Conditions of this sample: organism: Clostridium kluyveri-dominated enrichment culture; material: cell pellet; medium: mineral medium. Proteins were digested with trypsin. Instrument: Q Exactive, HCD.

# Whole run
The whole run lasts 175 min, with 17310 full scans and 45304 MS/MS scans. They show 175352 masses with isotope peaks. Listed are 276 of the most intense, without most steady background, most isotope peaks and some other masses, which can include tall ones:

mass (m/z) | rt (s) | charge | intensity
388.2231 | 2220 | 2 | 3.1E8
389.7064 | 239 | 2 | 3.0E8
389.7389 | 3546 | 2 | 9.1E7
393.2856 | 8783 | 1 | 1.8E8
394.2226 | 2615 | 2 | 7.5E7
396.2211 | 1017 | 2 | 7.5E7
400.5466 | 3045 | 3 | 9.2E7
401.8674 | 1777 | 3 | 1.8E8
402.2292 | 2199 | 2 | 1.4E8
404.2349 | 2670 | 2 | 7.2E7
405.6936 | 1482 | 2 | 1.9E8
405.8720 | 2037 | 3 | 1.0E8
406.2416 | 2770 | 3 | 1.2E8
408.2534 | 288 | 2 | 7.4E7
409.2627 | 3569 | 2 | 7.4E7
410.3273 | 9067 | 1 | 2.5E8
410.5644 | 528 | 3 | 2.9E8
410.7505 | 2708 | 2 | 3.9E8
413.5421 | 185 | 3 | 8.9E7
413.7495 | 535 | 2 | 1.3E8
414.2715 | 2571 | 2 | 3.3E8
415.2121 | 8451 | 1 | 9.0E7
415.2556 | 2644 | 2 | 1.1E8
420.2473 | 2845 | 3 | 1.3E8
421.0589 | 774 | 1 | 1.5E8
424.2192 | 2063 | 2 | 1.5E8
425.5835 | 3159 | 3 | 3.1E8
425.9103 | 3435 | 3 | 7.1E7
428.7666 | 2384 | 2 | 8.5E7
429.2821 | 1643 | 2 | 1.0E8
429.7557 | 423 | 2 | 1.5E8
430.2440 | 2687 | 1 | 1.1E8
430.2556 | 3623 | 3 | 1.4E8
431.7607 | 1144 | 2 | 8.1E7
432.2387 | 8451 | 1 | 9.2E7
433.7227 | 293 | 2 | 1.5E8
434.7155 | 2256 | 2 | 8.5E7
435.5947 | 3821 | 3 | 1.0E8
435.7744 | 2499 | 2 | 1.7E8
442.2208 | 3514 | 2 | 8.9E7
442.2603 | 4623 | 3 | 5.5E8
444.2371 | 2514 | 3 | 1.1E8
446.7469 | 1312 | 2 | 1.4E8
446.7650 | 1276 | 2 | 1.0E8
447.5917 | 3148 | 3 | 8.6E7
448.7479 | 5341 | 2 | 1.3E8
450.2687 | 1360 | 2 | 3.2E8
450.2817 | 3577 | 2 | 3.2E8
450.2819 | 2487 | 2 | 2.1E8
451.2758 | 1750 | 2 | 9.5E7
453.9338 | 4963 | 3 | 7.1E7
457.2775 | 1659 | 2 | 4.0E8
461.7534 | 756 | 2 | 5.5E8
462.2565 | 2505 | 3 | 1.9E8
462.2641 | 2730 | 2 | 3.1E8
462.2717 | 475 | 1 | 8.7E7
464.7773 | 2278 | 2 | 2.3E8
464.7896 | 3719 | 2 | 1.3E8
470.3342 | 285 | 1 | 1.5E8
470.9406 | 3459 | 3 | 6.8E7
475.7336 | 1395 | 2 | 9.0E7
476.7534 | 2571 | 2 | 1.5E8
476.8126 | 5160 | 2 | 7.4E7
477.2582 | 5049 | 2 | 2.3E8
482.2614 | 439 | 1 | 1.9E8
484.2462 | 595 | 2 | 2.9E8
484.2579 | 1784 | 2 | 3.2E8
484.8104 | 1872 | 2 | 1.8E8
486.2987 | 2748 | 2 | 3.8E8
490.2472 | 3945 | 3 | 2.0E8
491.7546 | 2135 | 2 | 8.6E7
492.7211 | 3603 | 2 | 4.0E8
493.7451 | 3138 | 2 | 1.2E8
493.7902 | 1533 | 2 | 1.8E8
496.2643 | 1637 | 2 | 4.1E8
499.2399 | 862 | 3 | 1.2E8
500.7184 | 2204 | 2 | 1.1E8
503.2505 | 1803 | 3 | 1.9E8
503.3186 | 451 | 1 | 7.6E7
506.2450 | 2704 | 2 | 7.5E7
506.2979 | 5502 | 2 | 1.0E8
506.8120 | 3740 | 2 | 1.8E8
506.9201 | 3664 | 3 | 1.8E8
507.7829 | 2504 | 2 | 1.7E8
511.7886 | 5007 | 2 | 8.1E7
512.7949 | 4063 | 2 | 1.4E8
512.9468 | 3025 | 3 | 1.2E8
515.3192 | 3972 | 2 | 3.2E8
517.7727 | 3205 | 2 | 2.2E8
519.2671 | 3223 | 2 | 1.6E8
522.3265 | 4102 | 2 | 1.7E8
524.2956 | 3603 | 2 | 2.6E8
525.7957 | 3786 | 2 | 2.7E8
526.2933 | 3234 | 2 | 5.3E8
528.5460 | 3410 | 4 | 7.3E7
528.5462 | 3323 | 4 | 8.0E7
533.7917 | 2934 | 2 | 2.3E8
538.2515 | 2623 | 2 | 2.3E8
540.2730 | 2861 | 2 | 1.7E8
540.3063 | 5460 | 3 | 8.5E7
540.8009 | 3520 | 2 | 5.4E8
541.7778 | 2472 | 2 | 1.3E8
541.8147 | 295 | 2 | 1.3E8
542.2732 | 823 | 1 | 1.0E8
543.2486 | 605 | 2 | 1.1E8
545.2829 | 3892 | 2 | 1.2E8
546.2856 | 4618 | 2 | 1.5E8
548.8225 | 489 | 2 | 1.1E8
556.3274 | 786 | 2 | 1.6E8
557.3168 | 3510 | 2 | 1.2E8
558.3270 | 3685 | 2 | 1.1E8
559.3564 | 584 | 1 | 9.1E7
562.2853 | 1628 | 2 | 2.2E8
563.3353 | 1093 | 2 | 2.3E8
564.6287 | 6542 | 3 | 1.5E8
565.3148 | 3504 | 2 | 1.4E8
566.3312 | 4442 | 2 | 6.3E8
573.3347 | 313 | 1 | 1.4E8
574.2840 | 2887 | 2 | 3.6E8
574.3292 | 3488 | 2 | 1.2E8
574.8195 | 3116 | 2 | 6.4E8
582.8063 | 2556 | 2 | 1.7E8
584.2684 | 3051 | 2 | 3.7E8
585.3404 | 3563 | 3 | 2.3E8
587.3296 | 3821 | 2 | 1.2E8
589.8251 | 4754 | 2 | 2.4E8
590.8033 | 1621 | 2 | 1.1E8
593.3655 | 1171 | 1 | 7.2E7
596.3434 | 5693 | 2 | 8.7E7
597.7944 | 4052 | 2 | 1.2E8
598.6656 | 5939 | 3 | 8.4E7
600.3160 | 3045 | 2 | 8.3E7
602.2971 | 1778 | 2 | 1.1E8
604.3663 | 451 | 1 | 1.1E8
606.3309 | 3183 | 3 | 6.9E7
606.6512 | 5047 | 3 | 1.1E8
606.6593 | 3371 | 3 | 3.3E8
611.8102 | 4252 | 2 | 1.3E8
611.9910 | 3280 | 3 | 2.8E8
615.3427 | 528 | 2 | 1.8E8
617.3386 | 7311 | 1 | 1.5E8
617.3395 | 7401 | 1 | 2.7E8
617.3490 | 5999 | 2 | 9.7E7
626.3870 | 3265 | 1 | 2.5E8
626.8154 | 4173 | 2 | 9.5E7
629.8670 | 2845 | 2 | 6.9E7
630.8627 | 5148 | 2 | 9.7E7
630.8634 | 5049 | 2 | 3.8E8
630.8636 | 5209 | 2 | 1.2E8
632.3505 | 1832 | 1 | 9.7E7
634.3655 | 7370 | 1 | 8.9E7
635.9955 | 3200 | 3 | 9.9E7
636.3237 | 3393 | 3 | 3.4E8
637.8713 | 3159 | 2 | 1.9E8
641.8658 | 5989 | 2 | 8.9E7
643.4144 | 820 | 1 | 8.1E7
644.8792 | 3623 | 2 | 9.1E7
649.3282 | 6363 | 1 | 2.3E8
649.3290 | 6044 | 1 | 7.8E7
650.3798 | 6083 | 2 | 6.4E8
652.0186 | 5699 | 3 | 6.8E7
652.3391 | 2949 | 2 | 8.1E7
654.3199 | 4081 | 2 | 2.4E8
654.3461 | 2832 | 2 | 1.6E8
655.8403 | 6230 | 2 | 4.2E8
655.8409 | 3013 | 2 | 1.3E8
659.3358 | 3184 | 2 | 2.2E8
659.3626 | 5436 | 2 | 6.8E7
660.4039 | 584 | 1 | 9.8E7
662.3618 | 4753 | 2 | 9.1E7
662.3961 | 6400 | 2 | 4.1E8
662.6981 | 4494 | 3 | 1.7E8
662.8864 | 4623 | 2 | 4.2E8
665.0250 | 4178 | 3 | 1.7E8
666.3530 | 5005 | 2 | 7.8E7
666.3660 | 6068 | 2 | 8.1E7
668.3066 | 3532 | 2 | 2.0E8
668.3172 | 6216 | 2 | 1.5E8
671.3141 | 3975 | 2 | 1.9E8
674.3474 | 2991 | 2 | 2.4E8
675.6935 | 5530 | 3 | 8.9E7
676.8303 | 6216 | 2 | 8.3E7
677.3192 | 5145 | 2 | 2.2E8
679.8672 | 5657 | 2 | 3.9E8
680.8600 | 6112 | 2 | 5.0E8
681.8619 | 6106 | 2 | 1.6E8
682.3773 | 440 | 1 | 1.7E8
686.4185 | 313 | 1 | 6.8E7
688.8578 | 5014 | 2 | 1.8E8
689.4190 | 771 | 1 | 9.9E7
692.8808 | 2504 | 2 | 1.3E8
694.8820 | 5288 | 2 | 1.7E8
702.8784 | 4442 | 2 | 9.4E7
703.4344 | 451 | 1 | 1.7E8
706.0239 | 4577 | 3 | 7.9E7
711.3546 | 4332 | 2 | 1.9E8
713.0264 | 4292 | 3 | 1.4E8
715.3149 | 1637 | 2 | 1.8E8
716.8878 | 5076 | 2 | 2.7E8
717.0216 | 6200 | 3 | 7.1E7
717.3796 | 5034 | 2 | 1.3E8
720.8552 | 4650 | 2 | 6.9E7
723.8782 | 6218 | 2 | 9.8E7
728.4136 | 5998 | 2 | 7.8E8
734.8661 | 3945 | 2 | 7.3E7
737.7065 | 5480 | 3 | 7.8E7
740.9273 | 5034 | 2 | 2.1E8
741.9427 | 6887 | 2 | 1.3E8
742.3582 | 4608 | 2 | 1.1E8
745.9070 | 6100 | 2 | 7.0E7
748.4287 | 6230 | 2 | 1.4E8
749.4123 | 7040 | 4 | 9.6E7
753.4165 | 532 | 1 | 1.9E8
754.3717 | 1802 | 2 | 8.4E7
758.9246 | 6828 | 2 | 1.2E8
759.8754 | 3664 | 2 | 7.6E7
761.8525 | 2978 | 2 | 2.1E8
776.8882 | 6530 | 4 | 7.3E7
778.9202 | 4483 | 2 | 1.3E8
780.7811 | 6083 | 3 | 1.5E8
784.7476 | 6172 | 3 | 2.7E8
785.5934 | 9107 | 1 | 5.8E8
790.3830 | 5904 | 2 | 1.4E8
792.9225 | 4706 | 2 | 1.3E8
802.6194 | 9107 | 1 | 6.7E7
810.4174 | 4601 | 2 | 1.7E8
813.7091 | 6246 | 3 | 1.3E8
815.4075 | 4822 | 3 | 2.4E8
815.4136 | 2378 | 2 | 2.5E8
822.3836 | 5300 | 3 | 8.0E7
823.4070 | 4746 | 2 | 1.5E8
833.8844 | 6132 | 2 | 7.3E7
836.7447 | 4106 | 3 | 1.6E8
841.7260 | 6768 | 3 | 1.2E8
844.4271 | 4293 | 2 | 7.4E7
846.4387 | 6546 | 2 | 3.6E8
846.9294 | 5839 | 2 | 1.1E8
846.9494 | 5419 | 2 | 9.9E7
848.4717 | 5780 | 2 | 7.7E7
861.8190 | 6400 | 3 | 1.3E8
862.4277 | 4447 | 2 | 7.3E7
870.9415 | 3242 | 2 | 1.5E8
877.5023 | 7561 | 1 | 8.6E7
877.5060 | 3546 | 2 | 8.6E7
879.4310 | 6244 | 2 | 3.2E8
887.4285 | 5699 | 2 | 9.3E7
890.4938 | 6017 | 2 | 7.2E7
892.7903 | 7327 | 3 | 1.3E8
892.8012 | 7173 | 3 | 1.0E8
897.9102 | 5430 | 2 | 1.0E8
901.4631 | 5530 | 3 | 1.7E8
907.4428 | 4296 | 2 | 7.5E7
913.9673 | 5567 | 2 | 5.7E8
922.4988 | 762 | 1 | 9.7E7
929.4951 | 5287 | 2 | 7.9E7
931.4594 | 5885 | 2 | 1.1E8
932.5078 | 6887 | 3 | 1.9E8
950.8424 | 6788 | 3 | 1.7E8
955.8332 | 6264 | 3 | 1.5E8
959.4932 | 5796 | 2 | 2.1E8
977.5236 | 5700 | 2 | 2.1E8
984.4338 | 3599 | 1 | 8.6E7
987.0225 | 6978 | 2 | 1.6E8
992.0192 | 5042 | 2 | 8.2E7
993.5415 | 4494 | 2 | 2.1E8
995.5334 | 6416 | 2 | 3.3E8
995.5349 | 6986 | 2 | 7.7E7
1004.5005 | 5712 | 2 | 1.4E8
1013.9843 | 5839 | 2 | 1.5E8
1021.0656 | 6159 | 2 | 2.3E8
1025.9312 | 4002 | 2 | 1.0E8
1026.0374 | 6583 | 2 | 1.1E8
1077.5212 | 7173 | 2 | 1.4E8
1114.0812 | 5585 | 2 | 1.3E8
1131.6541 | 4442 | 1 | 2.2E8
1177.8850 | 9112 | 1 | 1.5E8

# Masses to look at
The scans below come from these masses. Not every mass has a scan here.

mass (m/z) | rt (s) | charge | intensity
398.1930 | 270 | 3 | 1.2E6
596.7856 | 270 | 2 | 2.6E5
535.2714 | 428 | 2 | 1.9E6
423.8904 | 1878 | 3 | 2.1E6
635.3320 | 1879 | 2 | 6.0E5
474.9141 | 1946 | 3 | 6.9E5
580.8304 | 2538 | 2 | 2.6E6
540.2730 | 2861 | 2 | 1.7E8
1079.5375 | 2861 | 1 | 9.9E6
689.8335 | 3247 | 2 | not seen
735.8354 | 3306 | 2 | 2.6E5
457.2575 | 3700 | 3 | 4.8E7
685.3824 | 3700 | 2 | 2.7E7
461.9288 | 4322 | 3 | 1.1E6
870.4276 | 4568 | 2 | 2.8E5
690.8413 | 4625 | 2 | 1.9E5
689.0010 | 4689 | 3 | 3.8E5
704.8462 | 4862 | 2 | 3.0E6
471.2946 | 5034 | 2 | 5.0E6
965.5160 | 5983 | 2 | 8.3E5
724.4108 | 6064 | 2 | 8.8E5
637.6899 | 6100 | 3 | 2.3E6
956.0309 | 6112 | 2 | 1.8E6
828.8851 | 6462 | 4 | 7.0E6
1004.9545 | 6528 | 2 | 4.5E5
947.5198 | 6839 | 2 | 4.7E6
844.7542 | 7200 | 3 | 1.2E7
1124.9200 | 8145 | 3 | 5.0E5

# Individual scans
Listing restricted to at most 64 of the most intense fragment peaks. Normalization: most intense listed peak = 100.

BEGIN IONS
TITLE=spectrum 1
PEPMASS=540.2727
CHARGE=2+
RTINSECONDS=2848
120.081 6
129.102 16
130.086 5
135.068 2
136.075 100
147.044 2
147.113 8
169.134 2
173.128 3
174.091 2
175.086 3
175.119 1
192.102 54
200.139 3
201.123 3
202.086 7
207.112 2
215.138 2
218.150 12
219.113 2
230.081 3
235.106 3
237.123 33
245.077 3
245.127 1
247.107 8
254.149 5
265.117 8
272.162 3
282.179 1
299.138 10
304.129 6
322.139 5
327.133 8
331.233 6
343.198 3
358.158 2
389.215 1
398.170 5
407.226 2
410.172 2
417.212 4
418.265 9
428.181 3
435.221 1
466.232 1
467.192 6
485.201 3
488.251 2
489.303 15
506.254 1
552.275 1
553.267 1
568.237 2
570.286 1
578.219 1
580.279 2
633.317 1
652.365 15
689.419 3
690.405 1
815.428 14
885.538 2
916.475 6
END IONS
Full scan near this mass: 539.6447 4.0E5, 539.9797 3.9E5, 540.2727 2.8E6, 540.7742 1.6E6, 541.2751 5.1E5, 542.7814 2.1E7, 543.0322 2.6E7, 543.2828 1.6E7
Peak annotations:
136.075	Y immonium
237.123	a2
129.102	y1-H2O
652.365	y6
489.303	y5
815.428	y7
218.150	y2
299.138	int. YY-CO
418.265	y4
265.117	b2
327.133	int. YY
147.113	y1
247.107	b2-H2O
304.129	int. YAS-H2O
331.233	y3
916.475	y8
130.086	y1-NH3
398.170	int. YYA
254.149	int. ASI-H2O
322.139	int. YAS
235.106	int. YA
272.162	int. ASI
485.201	int. YYAS
343.198	int. ASIA
200.139	y2-H2O
201.123	y2-NH3
428.181	b3
410.172	b3-H2O
207.112	int. YA-CO
435.221	int. YASI
Peptide call: YTYYASIAK
Confidence in the match: almost certain, 99%

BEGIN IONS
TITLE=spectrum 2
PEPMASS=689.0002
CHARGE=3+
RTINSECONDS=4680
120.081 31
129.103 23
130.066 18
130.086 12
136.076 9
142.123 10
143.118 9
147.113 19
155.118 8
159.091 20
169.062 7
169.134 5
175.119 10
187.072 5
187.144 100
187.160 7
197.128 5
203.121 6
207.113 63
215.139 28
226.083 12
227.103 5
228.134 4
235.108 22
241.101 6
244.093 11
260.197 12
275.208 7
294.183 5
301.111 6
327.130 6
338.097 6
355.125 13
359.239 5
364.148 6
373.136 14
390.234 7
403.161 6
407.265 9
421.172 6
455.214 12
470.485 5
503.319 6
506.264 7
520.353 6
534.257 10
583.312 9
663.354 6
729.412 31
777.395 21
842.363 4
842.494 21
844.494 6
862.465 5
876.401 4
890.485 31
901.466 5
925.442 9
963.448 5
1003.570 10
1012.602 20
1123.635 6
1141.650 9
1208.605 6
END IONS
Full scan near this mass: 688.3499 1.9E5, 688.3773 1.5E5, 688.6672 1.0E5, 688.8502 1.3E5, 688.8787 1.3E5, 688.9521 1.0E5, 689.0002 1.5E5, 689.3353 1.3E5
Peak annotations:
187.144	a2
120.081	F immonium
215.139	b2
129.103	y1-H2O
147.113	y1
130.086	y1-NH3
260.197	y2
925.442	y15(2+)
407.265	y3
390.234	y3-NH3
520.353	y4
503.319	y4-NH3
1208.605	y10
197.128	b2-H2O
Peptide call: TIVMC[+57.0215]NHDQQTTDLFLK with an M+1 precursor
Confidence in the match: highly likely, 85%

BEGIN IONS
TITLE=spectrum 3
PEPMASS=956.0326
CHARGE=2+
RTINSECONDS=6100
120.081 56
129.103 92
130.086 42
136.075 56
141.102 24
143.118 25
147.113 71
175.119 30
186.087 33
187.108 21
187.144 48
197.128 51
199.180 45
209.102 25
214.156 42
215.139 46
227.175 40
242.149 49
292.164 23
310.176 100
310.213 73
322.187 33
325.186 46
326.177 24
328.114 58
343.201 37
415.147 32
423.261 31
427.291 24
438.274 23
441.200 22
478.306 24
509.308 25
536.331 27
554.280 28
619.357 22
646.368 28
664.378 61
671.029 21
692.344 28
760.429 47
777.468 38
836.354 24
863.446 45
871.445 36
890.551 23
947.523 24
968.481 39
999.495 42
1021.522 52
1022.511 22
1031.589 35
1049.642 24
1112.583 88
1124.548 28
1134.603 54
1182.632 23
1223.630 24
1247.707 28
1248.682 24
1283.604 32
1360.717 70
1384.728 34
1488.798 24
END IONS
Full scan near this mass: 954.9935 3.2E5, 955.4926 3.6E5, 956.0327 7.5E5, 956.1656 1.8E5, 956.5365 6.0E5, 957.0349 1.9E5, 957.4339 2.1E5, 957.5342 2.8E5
Peak annotations:
310.176	y2
129.103	y1-H2O
147.113	y1
664.378	b6
328.114	int. PDD
136.075	Y immonium
1134.603	y10
1021.522	y9
197.128	int. IT-H2O
242.149	b2
187.144	int. IT-CO
760.429	b7-NH3
325.186	b3-H2O
215.139	int. IT
199.180	int. II-CO
863.446	y7
130.086	y1-NH3
214.156	a2
227.175	int. II
777.468	b7
343.201	b3
1031.589	b10-NH3
1384.728	y12
322.187	int. IAH
415.147	int. SPDD
423.261	y3
1247.707	y11
554.280	int. PDDII
646.368	b6-H2O
509.308	b5-H2O
209.102	int. AH
947.523	prec-NH3(2+)
1488.798	b14
326.177	b3-NH3
890.551	b8
438.274	b4-H2O
292.164	y2-H2O
441.200	int. PDDI
Peptide call: QITIAHIIASPDDIIYK
Confidence in the match: almost certain, 99%

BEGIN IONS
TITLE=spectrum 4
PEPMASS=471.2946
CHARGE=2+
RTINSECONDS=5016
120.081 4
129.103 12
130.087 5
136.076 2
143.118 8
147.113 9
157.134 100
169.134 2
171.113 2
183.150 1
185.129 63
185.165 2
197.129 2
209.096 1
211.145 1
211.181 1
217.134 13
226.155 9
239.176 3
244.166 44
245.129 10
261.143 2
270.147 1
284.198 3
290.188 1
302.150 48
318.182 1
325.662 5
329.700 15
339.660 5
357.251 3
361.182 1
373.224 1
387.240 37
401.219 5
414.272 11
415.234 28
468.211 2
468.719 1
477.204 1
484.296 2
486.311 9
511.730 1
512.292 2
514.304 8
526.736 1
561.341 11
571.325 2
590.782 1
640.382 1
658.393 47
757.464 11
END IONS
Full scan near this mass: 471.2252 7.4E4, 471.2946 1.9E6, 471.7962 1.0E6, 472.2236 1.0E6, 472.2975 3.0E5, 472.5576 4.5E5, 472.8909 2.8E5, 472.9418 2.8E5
Peak annotations:
157.134	a2
185.129	b2
302.150	int. PFG
658.393	y6
244.166	y2
415.234	int. PFGL
329.700	y6(2+)
217.134	int. PF-CO
129.103	y1-H2O
561.341	y5
757.464	y7
414.272	y4
245.129	int. PF
147.113	y1
226.155	y2-H2O
143.118	int. GL-CO
130.087	y1-NH3
401.219	int. VPFG
120.081	F immonium
284.198	b3
357.251	y3
197.129	int. VP
169.134	int. VP-CO
171.113	int. GL
211.145	int. LP
183.150	int. LP-CO
318.182	int. FGL
Peptide call: AIVPFGLPK
Confidence in the match: almost certain, 99%

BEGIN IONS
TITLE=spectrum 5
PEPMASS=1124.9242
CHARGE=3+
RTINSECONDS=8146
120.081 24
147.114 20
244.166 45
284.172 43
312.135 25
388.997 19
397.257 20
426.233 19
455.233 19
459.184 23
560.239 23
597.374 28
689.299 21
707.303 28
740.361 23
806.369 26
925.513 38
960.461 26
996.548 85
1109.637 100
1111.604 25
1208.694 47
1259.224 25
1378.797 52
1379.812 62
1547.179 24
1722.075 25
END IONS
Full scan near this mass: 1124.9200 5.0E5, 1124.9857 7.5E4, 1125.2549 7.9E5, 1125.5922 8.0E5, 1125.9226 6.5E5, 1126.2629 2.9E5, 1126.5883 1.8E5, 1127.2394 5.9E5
Peak annotations:
1109.637	y10
996.548	y9
1379.812	y13 iso1
1378.797	y13
1208.694	y11
284.172	y2
925.513	y8
597.374	y5
120.081	F immonium
147.114	y1
397.257	y3
426.233	b4-H2O
Peptide call: DVKTAPTM[+15.9949]TEFVGTAGGDTVGLVIANVDSLLHK
Confidence in the match: highly likely, 90%

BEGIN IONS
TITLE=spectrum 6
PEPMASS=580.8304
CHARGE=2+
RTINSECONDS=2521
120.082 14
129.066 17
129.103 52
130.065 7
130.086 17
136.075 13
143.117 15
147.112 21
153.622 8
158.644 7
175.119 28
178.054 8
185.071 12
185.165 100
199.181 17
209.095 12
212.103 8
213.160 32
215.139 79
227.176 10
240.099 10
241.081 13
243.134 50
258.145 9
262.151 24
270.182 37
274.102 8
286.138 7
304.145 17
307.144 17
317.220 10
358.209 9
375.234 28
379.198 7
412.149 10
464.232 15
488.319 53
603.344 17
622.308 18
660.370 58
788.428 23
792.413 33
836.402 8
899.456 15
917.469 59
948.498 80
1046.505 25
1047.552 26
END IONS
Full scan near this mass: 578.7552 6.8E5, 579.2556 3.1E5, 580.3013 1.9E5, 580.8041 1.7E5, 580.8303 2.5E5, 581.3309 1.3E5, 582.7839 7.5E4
Peak annotations:
185.165	a2
948.498	y10
129.103	y1-H2O
270.182	b3
792.413	y8
213.160	b2
1047.552	y11
147.112	y1
622.308	y6
130.086	y1-NH3
464.232	y4
258.145	y2-H2O
Peptide call: IVGVGLGTTSEK
Confidence in the match: highly likely, 95%

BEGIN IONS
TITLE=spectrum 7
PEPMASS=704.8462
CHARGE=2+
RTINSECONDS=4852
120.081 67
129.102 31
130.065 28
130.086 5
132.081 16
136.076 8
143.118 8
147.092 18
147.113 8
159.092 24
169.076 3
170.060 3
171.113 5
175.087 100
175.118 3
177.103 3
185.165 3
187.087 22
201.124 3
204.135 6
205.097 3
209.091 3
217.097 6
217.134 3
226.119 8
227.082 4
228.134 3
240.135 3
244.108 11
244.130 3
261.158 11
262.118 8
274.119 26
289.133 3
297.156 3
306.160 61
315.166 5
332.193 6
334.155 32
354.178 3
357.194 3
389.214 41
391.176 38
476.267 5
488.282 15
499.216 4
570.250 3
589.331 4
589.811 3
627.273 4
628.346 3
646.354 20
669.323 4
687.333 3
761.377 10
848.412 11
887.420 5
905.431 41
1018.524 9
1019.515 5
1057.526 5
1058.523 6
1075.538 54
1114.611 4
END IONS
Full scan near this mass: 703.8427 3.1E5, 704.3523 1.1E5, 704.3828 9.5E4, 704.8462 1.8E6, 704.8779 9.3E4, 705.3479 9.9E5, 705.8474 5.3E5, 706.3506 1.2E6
Peak annotations:
120.081	F immonium
306.160	a2
1075.538	y12
389.214	y4
905.431	y10
391.176	b3
334.155	b2
129.102	y1-H2O
159.092	W immonium
646.354	y7
488.282	y5
244.108	int. WG
261.158	y2
848.412	y9
761.377	y8
1018.524	y11
143.118	int. GL-CO
147.113	y1
332.193	y3
1058.523	y12-H2O iso1
1057.526	y12-H2O
130.086	y1-NH3
887.420	y10-H2O
315.166	y3-NH3
171.113	int. GL
589.331	y6
244.130	y2-NH3
357.194	int. WGL
201.124	int. TV
228.134	int. GLG
628.346	y7-H2O
Peptide call: FWGLGSDGTVGANK
Confidence in the match: almost certain, 99%

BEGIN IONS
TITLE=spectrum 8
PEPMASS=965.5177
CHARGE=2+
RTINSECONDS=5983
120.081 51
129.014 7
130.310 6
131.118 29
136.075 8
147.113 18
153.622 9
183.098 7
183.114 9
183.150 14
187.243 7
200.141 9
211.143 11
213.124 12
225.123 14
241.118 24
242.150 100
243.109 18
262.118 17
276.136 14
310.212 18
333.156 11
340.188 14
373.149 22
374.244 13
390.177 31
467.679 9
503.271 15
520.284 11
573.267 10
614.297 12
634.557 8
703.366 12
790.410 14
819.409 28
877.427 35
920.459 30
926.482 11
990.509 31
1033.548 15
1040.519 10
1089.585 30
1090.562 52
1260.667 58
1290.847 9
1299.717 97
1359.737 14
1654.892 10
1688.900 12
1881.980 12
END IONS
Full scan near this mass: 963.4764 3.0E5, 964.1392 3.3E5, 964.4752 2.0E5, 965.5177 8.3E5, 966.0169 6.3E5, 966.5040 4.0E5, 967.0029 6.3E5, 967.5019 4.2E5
Peak annotations:
242.150	b2
1299.717	y12
120.081	F immonium
877.427	y8
390.177	int. QFN
990.509	y9
1089.585	y10
310.212	int. PIV
147.113	y1
243.109	int. NQ
262.118	int. FN
503.271	b4
183.150	int. PI-CO
276.136	int. QF
225.123	b2-NH3
374.244	y3
1688.900	y15
614.297	b5-NH3
703.366	y6
211.143	int. PI
Peptide call: IQFNQPIVLSSAEENIK
Confidence in the match: almost certain, 99%

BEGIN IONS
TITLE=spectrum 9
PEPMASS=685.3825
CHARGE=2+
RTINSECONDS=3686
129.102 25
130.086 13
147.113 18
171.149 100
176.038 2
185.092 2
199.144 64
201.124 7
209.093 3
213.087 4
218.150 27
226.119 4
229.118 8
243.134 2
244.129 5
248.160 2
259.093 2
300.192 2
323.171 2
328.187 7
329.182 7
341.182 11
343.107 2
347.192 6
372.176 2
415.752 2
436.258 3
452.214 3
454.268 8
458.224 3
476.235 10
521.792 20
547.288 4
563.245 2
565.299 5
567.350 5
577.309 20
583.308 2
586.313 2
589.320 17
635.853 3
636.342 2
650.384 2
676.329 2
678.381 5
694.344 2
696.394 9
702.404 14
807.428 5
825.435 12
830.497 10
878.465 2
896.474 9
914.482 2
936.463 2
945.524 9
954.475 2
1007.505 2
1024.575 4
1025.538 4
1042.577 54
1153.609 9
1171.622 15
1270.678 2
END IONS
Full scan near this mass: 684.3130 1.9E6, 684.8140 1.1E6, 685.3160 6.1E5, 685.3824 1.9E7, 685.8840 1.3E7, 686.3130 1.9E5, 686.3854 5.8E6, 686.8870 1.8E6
Peak annotations:
171.149	a2
199.144	b2
1042.577	y9
218.150	y2
129.102	y1-H2O
521.792	y9(2+)
577.309	y10-H2O(2+)
147.113	y1
589.320	y5
1171.622	y10
702.404	y6
130.086	y1-NH3
341.182	int. PDK
830.497	y7
476.235	y4
696.394	int. PDKLLE
1153.609	y10-H2O
945.524	y8
229.118	int. VE
454.268	int. PDKL
329.182	y3-H2O
201.124	y2-NH3
328.187	b3
347.192	y3
567.350	int. PDKLL
244.129	int. DK
213.087	int. PD
1024.575	y9-H2O
635.853	y11(2+)
458.224	y4-H2O
185.092	int. PD-CO
300.192	a3
1270.678	y11
586.313	y10(2+)
415.752	y7(2+)
259.093	int. EE
372.176	int. LEE
243.134	int. LE
Peptide call: VVEPDKLLEEAK
Confidence in the match: almost certain, 99%

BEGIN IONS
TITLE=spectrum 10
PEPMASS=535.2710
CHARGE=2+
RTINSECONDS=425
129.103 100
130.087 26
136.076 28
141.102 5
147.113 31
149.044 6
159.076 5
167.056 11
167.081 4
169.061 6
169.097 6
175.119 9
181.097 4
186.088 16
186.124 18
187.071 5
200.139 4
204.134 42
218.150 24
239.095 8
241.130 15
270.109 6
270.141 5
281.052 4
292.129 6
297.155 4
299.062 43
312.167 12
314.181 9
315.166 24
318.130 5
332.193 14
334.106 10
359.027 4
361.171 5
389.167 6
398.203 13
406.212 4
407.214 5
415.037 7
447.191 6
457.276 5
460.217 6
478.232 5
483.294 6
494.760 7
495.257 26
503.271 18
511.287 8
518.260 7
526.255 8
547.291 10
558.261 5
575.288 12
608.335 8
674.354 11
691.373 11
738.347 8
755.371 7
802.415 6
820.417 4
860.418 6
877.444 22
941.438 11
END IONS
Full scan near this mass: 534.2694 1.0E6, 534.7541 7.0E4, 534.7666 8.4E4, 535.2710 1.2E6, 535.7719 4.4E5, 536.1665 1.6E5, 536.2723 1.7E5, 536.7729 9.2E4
Peak annotations:
129.103	y1-H2O
204.134	y2
147.113	y1
136.076	Y immonium
495.257	y4
130.087	y1-NH3
315.166	b3
877.444	y8-CH4SO
186.124	b2
503.271	prec-CH4SO(2+)
332.193	y3
398.203	b4-CH4SO
575.288	b5
674.354	b6-CH4SO
941.438	y8
547.291	a5
334.106	int. GEM[+15.9949]
314.181	y3-H2O
738.347	b6
511.287	b5-CH4SO
608.335	y5
755.371	y6
447.191	int. GEM[+15.9949]I
802.415	b7-CH4SO
169.097	b2-NH3
478.232	y4-NH3
361.171	b6-NH3(2+)
558.261	b5-NH3
297.155	b3-H2O
820.417	y7-CH4SO
Peptide call: KGEM[+15.9949]IYQGK
Confidence in the match: almost certain, 99%

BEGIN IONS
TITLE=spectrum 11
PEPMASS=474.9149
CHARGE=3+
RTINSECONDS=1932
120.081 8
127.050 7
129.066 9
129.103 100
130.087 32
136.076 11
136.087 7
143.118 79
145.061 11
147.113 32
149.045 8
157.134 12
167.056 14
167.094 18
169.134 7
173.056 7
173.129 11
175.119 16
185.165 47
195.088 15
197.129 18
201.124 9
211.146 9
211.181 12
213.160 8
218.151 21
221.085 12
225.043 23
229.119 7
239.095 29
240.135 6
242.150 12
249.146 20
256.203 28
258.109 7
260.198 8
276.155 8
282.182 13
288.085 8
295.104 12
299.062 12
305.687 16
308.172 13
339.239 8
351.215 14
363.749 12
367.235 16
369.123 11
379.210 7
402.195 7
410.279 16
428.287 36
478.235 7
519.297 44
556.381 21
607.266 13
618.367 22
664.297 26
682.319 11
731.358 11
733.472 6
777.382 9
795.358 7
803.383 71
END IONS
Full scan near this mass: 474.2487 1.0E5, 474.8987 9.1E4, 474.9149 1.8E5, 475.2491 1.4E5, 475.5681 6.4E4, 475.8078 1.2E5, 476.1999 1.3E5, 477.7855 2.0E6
Peak annotations:
803.383	y8
175.119	y1
607.266	y6
242.150	b3
129.066	b2
402.195	y8(2+)
Peptide call: GAIALGHPVGC[+57.0215]SGAR
Confidence in the match: about even, 50%

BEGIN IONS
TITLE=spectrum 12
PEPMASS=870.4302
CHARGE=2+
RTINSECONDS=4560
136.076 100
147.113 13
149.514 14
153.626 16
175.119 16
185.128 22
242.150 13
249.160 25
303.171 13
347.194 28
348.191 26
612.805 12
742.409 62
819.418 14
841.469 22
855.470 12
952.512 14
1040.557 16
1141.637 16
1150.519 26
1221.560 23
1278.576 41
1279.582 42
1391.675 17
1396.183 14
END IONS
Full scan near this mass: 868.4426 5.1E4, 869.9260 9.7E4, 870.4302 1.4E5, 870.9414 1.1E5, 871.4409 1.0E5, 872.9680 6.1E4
Peak annotations:
136.076	Y immonium
1279.582	y13 iso1
1278.576	y13
348.191	b3
1150.519	y11
1221.560	y12
185.128	b2
1391.675	y14
175.119	y1
819.418	y8
242.150	int. IGA
Peptide call: IAYIGASEDMANASAVR with an M+1 precursor
Confidence in the match: highly likely, 90%

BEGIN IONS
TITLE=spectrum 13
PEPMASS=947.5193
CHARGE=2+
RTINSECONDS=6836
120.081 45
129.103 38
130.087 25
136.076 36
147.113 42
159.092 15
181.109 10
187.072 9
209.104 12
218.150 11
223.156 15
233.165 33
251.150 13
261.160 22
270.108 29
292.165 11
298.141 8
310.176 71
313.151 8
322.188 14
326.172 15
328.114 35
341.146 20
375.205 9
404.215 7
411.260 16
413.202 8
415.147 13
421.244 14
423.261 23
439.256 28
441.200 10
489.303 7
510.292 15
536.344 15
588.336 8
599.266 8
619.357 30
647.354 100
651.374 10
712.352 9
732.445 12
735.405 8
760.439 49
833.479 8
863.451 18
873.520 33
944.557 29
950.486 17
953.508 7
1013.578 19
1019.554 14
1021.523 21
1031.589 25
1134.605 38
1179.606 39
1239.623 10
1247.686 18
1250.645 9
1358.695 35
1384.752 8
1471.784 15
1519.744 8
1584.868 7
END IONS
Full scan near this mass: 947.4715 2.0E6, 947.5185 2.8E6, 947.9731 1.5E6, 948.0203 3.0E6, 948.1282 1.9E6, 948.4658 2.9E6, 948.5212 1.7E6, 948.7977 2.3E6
Relative to scan 3, the neutral mass is about 17.03 Da lighter. Shared peaks include that scan's y1, y2, y3, y7, y9, y10, y11 and y12. Shifted by that mass: that scan's b3 to 326.172, b6 to 647.354, b7 to 760.439, b8 to 873.520, b14 to 1471.784.
Peak annotations:
647.354	b6
310.176	y2
760.439	b7
147.113	y1
1134.605	y10
129.103	y1-H2O
136.076	Y immonium
328.114	int. PDD
1358.695	b13
873.520	b8
619.357	a6
944.557	b9
439.256	b4
1031.589	b10
130.087	y1-NH3
423.261	y3
1021.523	y9
1013.578	b10-H2O
863.451	y7
1247.686	y11
950.486	y8
411.260	a4
223.156	int. HI-CO
536.344	y4
510.292	b5
326.172	b3
1471.784	b14
421.244	b4-H2O
322.188	int. IAH
415.147	int. SPDD
251.150	int. HI
209.104	int. AH
732.445	a7
292.165	y2-H2O
441.200	int. PDDI
651.374	y5
181.109	int. AH-CO
1384.752	y12
1584.868	b15
Peptide call: [-17.0265]-QITIAHIIASPDDIIYK
Confidence in the match: almost certain, 99%

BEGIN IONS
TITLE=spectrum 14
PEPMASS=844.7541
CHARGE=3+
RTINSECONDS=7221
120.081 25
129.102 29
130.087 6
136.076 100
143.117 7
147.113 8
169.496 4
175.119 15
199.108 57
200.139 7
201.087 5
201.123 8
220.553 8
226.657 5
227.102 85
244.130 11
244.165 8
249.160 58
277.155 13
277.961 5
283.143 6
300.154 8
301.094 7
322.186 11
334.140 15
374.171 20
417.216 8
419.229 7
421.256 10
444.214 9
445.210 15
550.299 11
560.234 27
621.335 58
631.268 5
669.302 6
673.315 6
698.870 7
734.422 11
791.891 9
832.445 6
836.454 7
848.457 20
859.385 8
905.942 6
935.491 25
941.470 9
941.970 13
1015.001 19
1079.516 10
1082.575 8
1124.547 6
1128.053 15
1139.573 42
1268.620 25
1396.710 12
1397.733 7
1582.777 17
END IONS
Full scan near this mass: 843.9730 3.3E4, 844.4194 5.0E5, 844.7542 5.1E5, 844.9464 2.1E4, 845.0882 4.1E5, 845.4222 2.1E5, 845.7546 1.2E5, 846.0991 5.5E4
Peak annotations:
136.076	Y immonium
227.102	int. PE
249.160	a2
621.335	y5
199.108	int. PE-CO
1139.573	y10
560.234	int. PEFAD
1268.620	y11
120.081	F immonium
935.491	y8
848.457	y7
374.171	int. PEF
1015.001	y18(2+)
1582.777	y14
334.140	int. FAD
1128.053	y20(2+)
445.210	int. PEFA
175.119	y1
277.155	b2
941.970	y17(2+) iso1
1396.710	y12
550.299	y4
322.186	y2
244.130	int. DK
734.422	y6
1079.516	y19(2+)
421.256	y3
941.470	y17(2+)
791.891	y14(2+)
1082.575	y9
300.154	int. ADI
698.870	y12(2+)
905.942	y16(2+)
673.315	int. PEFADI
201.087	int. AE
Peptide call: LYPEFADIADKEGFSNIAEVFR with an M+1 precursor
Confidence in the match: almost certain, 99%

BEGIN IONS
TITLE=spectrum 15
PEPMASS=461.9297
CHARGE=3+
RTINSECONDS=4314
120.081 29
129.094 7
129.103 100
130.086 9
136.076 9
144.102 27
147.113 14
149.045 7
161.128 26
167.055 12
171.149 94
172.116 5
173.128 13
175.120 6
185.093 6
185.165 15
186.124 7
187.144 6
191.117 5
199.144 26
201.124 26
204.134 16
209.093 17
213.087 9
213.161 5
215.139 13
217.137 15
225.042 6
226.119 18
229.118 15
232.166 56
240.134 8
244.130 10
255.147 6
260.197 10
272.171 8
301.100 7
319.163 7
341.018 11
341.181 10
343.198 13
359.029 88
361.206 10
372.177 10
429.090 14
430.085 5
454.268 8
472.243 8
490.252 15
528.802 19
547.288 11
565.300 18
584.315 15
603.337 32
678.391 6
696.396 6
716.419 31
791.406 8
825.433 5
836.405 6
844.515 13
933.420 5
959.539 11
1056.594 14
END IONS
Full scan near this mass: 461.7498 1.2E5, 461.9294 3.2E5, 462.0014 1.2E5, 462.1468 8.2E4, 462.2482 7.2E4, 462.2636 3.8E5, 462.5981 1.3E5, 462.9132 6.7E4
Compared with scan 9, this peptide measures about 14.02 Da heavier. The peaks in common include scan 9's b2 and y1. Shifted by that mass: that scan's y3 to 361.206, y4 to 490.252, y5 to 603.337, y6 to 716.419, y7 to 844.515.
Peak annotations:
129.103	y1-H2O
171.149	a2
603.337	y5
716.419	y6
199.144	b2
201.124	y2-NH3
528.802	y9(2+)
490.252	y4
584.315	y10-H2O(2+)
147.113	y1
1056.594	y9
844.515	y7
343.198	y3-H2O
959.539	y8
341.181	int. PDK
361.206	y3
130.086	y1-NH3
472.243	y4-H2O
454.268	int. PDKL
696.396	int. PDKLLE
Peptide call: VVEPDKLLEE[+14.0157]AK
Confidence in the match: about even, 55%

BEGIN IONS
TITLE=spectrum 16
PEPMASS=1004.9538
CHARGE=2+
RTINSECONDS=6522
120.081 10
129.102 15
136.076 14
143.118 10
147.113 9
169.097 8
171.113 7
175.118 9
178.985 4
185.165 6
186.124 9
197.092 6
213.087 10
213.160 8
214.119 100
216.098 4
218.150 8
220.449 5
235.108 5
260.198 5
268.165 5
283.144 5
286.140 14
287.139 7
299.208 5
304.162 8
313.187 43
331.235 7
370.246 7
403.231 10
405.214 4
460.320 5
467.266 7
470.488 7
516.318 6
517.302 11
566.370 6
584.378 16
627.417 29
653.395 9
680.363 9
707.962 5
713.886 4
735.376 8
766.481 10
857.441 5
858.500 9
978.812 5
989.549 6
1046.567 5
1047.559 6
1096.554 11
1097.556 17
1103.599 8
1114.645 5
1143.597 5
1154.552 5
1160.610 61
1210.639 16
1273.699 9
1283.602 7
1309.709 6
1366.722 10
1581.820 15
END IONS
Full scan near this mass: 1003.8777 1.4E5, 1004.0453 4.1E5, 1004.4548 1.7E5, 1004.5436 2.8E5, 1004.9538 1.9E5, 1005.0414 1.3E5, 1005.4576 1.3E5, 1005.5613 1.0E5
Peak annotations:
129.102	y1-H2O
286.140	b3
136.076	Y immonium
143.118	a2
120.081	F immonium
147.113	y1
1283.602	y11
171.113	b2
1154.552	y10
260.198	y2
Peptide call: AVDFYEEGYNC[+57.0215]AESIIK with an M+1 precursor
Confidence in the match: highly likely, 90%

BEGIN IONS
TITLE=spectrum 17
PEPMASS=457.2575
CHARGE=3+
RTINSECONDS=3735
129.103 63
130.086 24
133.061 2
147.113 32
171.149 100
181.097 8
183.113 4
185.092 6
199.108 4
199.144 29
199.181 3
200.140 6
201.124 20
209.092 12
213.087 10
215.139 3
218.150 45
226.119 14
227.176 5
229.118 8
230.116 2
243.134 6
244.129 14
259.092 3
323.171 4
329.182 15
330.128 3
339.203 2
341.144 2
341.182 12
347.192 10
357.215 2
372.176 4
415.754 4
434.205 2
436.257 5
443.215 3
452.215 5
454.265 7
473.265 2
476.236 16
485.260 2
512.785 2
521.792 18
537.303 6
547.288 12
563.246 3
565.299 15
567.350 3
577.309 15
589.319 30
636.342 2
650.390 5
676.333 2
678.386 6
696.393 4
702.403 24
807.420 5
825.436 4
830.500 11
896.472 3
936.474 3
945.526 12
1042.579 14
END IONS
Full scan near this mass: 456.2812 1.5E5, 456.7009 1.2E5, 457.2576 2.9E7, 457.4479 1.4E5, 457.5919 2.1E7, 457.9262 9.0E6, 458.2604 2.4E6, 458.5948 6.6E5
The same neutral mass as scan 9, in a different charge state. The peaks in common include that scan's y4, y5, y6, y7, y7(2+), y8, y9 and y9(2+).
Peak annotations:
171.149	a2
129.103	y1-H2O
218.150	y2
147.113	y1
589.319	y5
199.144	b2
130.086	y1-NH3
702.403	y6
201.124	y2-NH3
521.792	y9(2+)
476.236	y4
329.182	y3-H2O
577.309	y10-H2O(2+)
244.129	int. DK
1042.579	y9
341.182	int. PDK
945.526	y8
830.500	y7
213.087	int. PD
347.192	y3
229.118	int. VE
454.265	int. PDKL
185.092	int. PD-CO
243.134	int. LE
200.140	y2-H2O
227.176	int. LL
696.393	int. PDKLLE
372.176	int. LEE
415.754	y7(2+)
259.092	int. EE
199.181	int. LL-CO
215.139	int. LE-CO
567.350	int. PDKLL
443.215	int. LEEA
330.128	int. EEA
485.260	int. LLEE
512.785	y9-H2O(2+)
473.265	y8(2+)
357.215	int. DKL
Peptide call: VVEPDKLLEEAK
Confidence in the match: almost certain, 99%

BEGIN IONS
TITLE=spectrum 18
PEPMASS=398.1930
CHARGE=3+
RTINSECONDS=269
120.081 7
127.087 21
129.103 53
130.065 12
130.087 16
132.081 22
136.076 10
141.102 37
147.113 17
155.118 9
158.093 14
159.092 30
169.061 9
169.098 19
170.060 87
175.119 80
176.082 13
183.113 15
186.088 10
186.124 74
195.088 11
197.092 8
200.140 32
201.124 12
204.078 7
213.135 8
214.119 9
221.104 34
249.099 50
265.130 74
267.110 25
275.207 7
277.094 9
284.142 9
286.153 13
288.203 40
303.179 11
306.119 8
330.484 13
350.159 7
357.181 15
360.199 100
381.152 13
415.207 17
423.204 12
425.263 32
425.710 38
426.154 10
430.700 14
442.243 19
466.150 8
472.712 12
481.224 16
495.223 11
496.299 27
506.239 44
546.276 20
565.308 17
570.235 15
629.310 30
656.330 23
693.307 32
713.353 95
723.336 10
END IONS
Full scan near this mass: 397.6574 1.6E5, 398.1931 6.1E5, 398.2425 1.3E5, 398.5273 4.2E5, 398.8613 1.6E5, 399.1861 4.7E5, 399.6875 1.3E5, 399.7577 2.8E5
Peak annotations:
713.353	y6
175.119	y1
186.124	a2
288.203	y2
425.710	y7(2+)
425.263	y3
496.299	y4
656.330	y5
481.224	y8-H2O(2+)
357.181	y6(2+)
158.093	y1-NH3
426.154	int. HGC[+57.0215]A
284.142	y7(3+)
214.119	b2
197.092	b2-NH3
213.135	y3(2+)
Peptide call: NVEHGC[+57.0215]AHIR
Confidence in the match: almost certain, 99%

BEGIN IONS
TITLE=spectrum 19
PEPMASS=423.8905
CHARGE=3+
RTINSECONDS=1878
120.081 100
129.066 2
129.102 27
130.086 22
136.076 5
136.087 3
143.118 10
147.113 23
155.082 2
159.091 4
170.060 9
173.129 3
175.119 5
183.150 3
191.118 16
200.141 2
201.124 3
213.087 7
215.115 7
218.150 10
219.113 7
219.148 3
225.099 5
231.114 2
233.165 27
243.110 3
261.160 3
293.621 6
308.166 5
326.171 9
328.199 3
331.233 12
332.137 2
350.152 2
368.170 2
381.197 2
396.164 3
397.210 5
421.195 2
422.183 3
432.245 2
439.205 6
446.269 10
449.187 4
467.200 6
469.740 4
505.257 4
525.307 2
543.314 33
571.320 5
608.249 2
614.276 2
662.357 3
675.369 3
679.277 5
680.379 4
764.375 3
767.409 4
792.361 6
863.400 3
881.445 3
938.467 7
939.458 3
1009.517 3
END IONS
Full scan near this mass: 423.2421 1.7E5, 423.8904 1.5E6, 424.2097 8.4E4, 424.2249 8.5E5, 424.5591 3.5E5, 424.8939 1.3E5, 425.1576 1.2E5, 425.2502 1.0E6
Peak annotations:
120.081	F immonium
543.314	y5
129.102	y1-H2O
233.165	a2
147.113	y1
130.086	y1-NH3
191.118	int. FA-CO
331.233	y3
446.269	y4
218.150	y2
326.171	int. PDL
213.087	int. PD
219.113	int. FA
938.467	y9
397.210	int. PDLA
225.099	int. SH
469.740	y9(2+)
505.257	y10(2+)
680.379	y6
767.409	y7
261.160	b2
662.357	y6-H2O
396.164	int. GNSH
1009.517	y10
243.110	int. AGN
881.445	y8
201.124	y2-NH3
525.307	y5-H2O
200.141	y2-H2O
129.066	int. AG
Peptide call: IFAGNSHPDLAK
Confidence in the match: almost certain, 99%

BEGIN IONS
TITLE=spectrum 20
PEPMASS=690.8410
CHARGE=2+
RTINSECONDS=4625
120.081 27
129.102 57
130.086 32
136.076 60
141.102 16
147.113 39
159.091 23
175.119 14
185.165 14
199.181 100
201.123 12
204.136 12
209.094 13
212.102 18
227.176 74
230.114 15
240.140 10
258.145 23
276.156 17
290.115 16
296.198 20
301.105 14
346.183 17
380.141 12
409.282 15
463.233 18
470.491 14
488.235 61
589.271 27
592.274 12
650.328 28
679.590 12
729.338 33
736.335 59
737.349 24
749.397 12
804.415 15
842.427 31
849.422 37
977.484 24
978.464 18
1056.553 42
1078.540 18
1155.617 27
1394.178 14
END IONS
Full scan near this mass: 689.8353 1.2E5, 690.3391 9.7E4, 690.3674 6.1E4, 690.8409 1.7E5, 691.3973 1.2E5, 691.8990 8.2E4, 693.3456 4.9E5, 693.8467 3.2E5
Peak annotations:
736.335	y6
849.422	y7
120.081	F immonium
589.271	y5
977.484	y8
1078.540	y9
346.183	y3
175.119	y1
Peptide call: LGMTQIFNENGR with an M+1 precursor
Confidence in the match: almost certain, 99%

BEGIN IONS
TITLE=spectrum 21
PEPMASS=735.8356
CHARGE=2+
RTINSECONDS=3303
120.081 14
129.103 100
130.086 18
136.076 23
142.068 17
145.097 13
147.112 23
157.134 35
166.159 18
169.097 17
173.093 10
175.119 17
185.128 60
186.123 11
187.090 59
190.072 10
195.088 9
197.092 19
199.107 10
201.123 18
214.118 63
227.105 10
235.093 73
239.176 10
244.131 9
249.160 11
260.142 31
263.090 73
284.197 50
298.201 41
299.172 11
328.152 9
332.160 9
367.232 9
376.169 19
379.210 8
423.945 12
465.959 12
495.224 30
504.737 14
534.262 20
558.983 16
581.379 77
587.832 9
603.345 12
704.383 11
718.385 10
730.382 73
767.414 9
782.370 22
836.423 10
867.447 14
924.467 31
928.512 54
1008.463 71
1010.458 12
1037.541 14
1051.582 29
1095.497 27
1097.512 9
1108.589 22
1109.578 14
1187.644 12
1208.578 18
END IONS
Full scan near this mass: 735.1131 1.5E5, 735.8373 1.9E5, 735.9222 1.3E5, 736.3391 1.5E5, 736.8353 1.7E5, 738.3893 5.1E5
Peak annotations:
129.103	y1-H2O
263.090	b2
235.093	a2
1008.463	y9
495.224	y4
1095.497	y10
147.112	y1
782.370	y7
376.169	b3
130.086	y1-NH3
1208.578	y11
504.737	y9(2+)
332.160	y6-H2O(2+)
328.152	int. PET
Peptide call: MMLSPETSVC[+57.0215]STK
Confidence in the match: almost certain, 99%

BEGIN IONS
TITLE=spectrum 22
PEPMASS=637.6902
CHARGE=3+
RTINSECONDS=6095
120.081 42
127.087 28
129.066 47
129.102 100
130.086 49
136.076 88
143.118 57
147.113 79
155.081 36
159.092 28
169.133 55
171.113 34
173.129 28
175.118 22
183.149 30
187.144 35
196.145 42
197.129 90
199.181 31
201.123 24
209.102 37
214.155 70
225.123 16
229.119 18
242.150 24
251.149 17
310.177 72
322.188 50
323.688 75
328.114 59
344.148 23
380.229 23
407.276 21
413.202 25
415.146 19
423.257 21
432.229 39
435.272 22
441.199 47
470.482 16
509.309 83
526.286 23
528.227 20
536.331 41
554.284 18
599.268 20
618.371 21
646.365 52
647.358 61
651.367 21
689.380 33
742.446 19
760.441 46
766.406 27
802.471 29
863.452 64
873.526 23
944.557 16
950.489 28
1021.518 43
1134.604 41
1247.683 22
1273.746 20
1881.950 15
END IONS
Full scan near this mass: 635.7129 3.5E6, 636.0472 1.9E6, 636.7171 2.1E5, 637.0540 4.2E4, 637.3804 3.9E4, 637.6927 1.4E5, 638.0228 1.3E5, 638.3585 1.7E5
Same neutral mass as scan 3, in a different charge state and at about the same time. Recurring here: scan 3's b2, y1, y2, y3, y7, y9, y10 and y11.
Peak annotations:
129.102	y1-H2O
136.076	Y immonium
509.309	b5-H2O
147.113	y1
323.688	b6-H2O(2+)
310.177	y2
214.155	a2
863.452	y7
647.358	b6-NH3
328.114	int. PDD
646.365	b6-H2O
322.188	int. IAH
130.086	y1-NH3
441.199	int. PDDI
760.441	b7-NH3
1021.518	y9
1134.604	y10
432.229	y7(2+)
209.102	int. AH
950.489	y8
766.406	y6
242.150	b2
201.123	int. DI-CO
873.526	b8-NH3
380.229	b7-H2O(2+)
344.148	int. DDI
1247.683	y11
435.272	int. IAHI
651.367	y5
423.257	y3
415.146	int. SPDD
229.119	int. DI
554.284	int. PDDII
251.149	int. HI
225.123	b2-NH3
944.557	b9-NH3
Peptide call: QITIAHIIASPDDIIYK
Confidence in the match: almost certain, 99%

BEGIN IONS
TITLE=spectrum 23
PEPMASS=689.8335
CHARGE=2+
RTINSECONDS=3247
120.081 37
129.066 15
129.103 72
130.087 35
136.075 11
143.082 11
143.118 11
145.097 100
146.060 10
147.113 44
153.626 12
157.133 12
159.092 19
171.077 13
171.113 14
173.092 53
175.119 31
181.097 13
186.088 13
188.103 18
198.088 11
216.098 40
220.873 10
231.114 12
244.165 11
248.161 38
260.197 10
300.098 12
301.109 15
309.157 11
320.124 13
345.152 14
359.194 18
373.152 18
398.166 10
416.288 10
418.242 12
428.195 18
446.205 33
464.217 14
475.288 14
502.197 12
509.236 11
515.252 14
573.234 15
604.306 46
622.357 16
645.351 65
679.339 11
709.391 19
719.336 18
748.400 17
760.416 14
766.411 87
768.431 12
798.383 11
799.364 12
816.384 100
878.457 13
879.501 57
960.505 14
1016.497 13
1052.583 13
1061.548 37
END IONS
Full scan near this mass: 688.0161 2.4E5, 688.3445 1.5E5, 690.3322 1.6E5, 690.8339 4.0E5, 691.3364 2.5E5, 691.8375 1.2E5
Peak annotations:
816.384	y8
604.306	y6
216.098	b2
120.081	F immonium
446.205	b4-H2O
175.119	y1
188.103	a2
719.336	y7
464.217	b4
345.152	b3-H2O
1016.497	y10
799.364	y8-NH3
418.242	y4
198.088	b2-H2O
798.383	y8-H2O
Peptide call: NTFTVPN[+0.9840]GESGVR
Confidence in the match: almost certain, 99%

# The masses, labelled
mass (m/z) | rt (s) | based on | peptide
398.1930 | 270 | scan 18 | NVEHGC[+57.0215]AHIR
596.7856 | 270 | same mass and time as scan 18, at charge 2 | NVEHGC[+57.0215]AHIR
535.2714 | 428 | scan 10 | KGEM[+15.9949]IYQGK
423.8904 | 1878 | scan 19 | IFAGNSHPDLAK
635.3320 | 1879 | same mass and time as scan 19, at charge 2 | IFAGNSHPDLAK
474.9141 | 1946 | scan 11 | GAIALGHPVGC[+57.0215]SGAR (uncertain)
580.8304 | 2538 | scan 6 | IVGVGLGTTSEK
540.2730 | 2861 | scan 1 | YTYYASIAK
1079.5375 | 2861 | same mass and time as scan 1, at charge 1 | YTYYASIAK
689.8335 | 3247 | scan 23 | NTFTVPN[+0.9840]GESGVR
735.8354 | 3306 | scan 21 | MMLSPETSVC[+57.0215]STK
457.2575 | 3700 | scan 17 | VVEPDKLLEEAK
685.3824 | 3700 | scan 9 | VVEPDKLLEEAK
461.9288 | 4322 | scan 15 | VVEPDKLLEE[+14.0157]AK (uncertain)
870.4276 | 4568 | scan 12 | IAYIGASEDMANASAVR with an M+1 precursor
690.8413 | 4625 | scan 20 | LGMTQIFNENGR with an M+1 precursor
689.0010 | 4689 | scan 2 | TIVMC[+57.0215]NHDQQTTDLFLK with an M+1 precursor
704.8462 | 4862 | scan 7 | FWGLGSDGTVGANK
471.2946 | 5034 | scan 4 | AIVPFGLPK
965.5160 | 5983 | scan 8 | IQFNQPIVLSSAEENIK
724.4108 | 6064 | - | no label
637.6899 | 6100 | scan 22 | QITIAHIIASPDDIIYK
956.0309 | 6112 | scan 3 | QITIAHIIASPDDIIYK
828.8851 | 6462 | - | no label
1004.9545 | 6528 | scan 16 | AVDFYEEGYNC[+57.0215]AESIIK with an M+1 precursor
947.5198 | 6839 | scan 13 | [-17.0265]-QITIAHIIASPDDIIYK
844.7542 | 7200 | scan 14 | LYPEFADIADKEGFSNIAEVFR with an M+1 precursor
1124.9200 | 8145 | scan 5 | DVKTAPTM[+15.9949]TEFVGTAGGDTVGLVIANVDSLLHK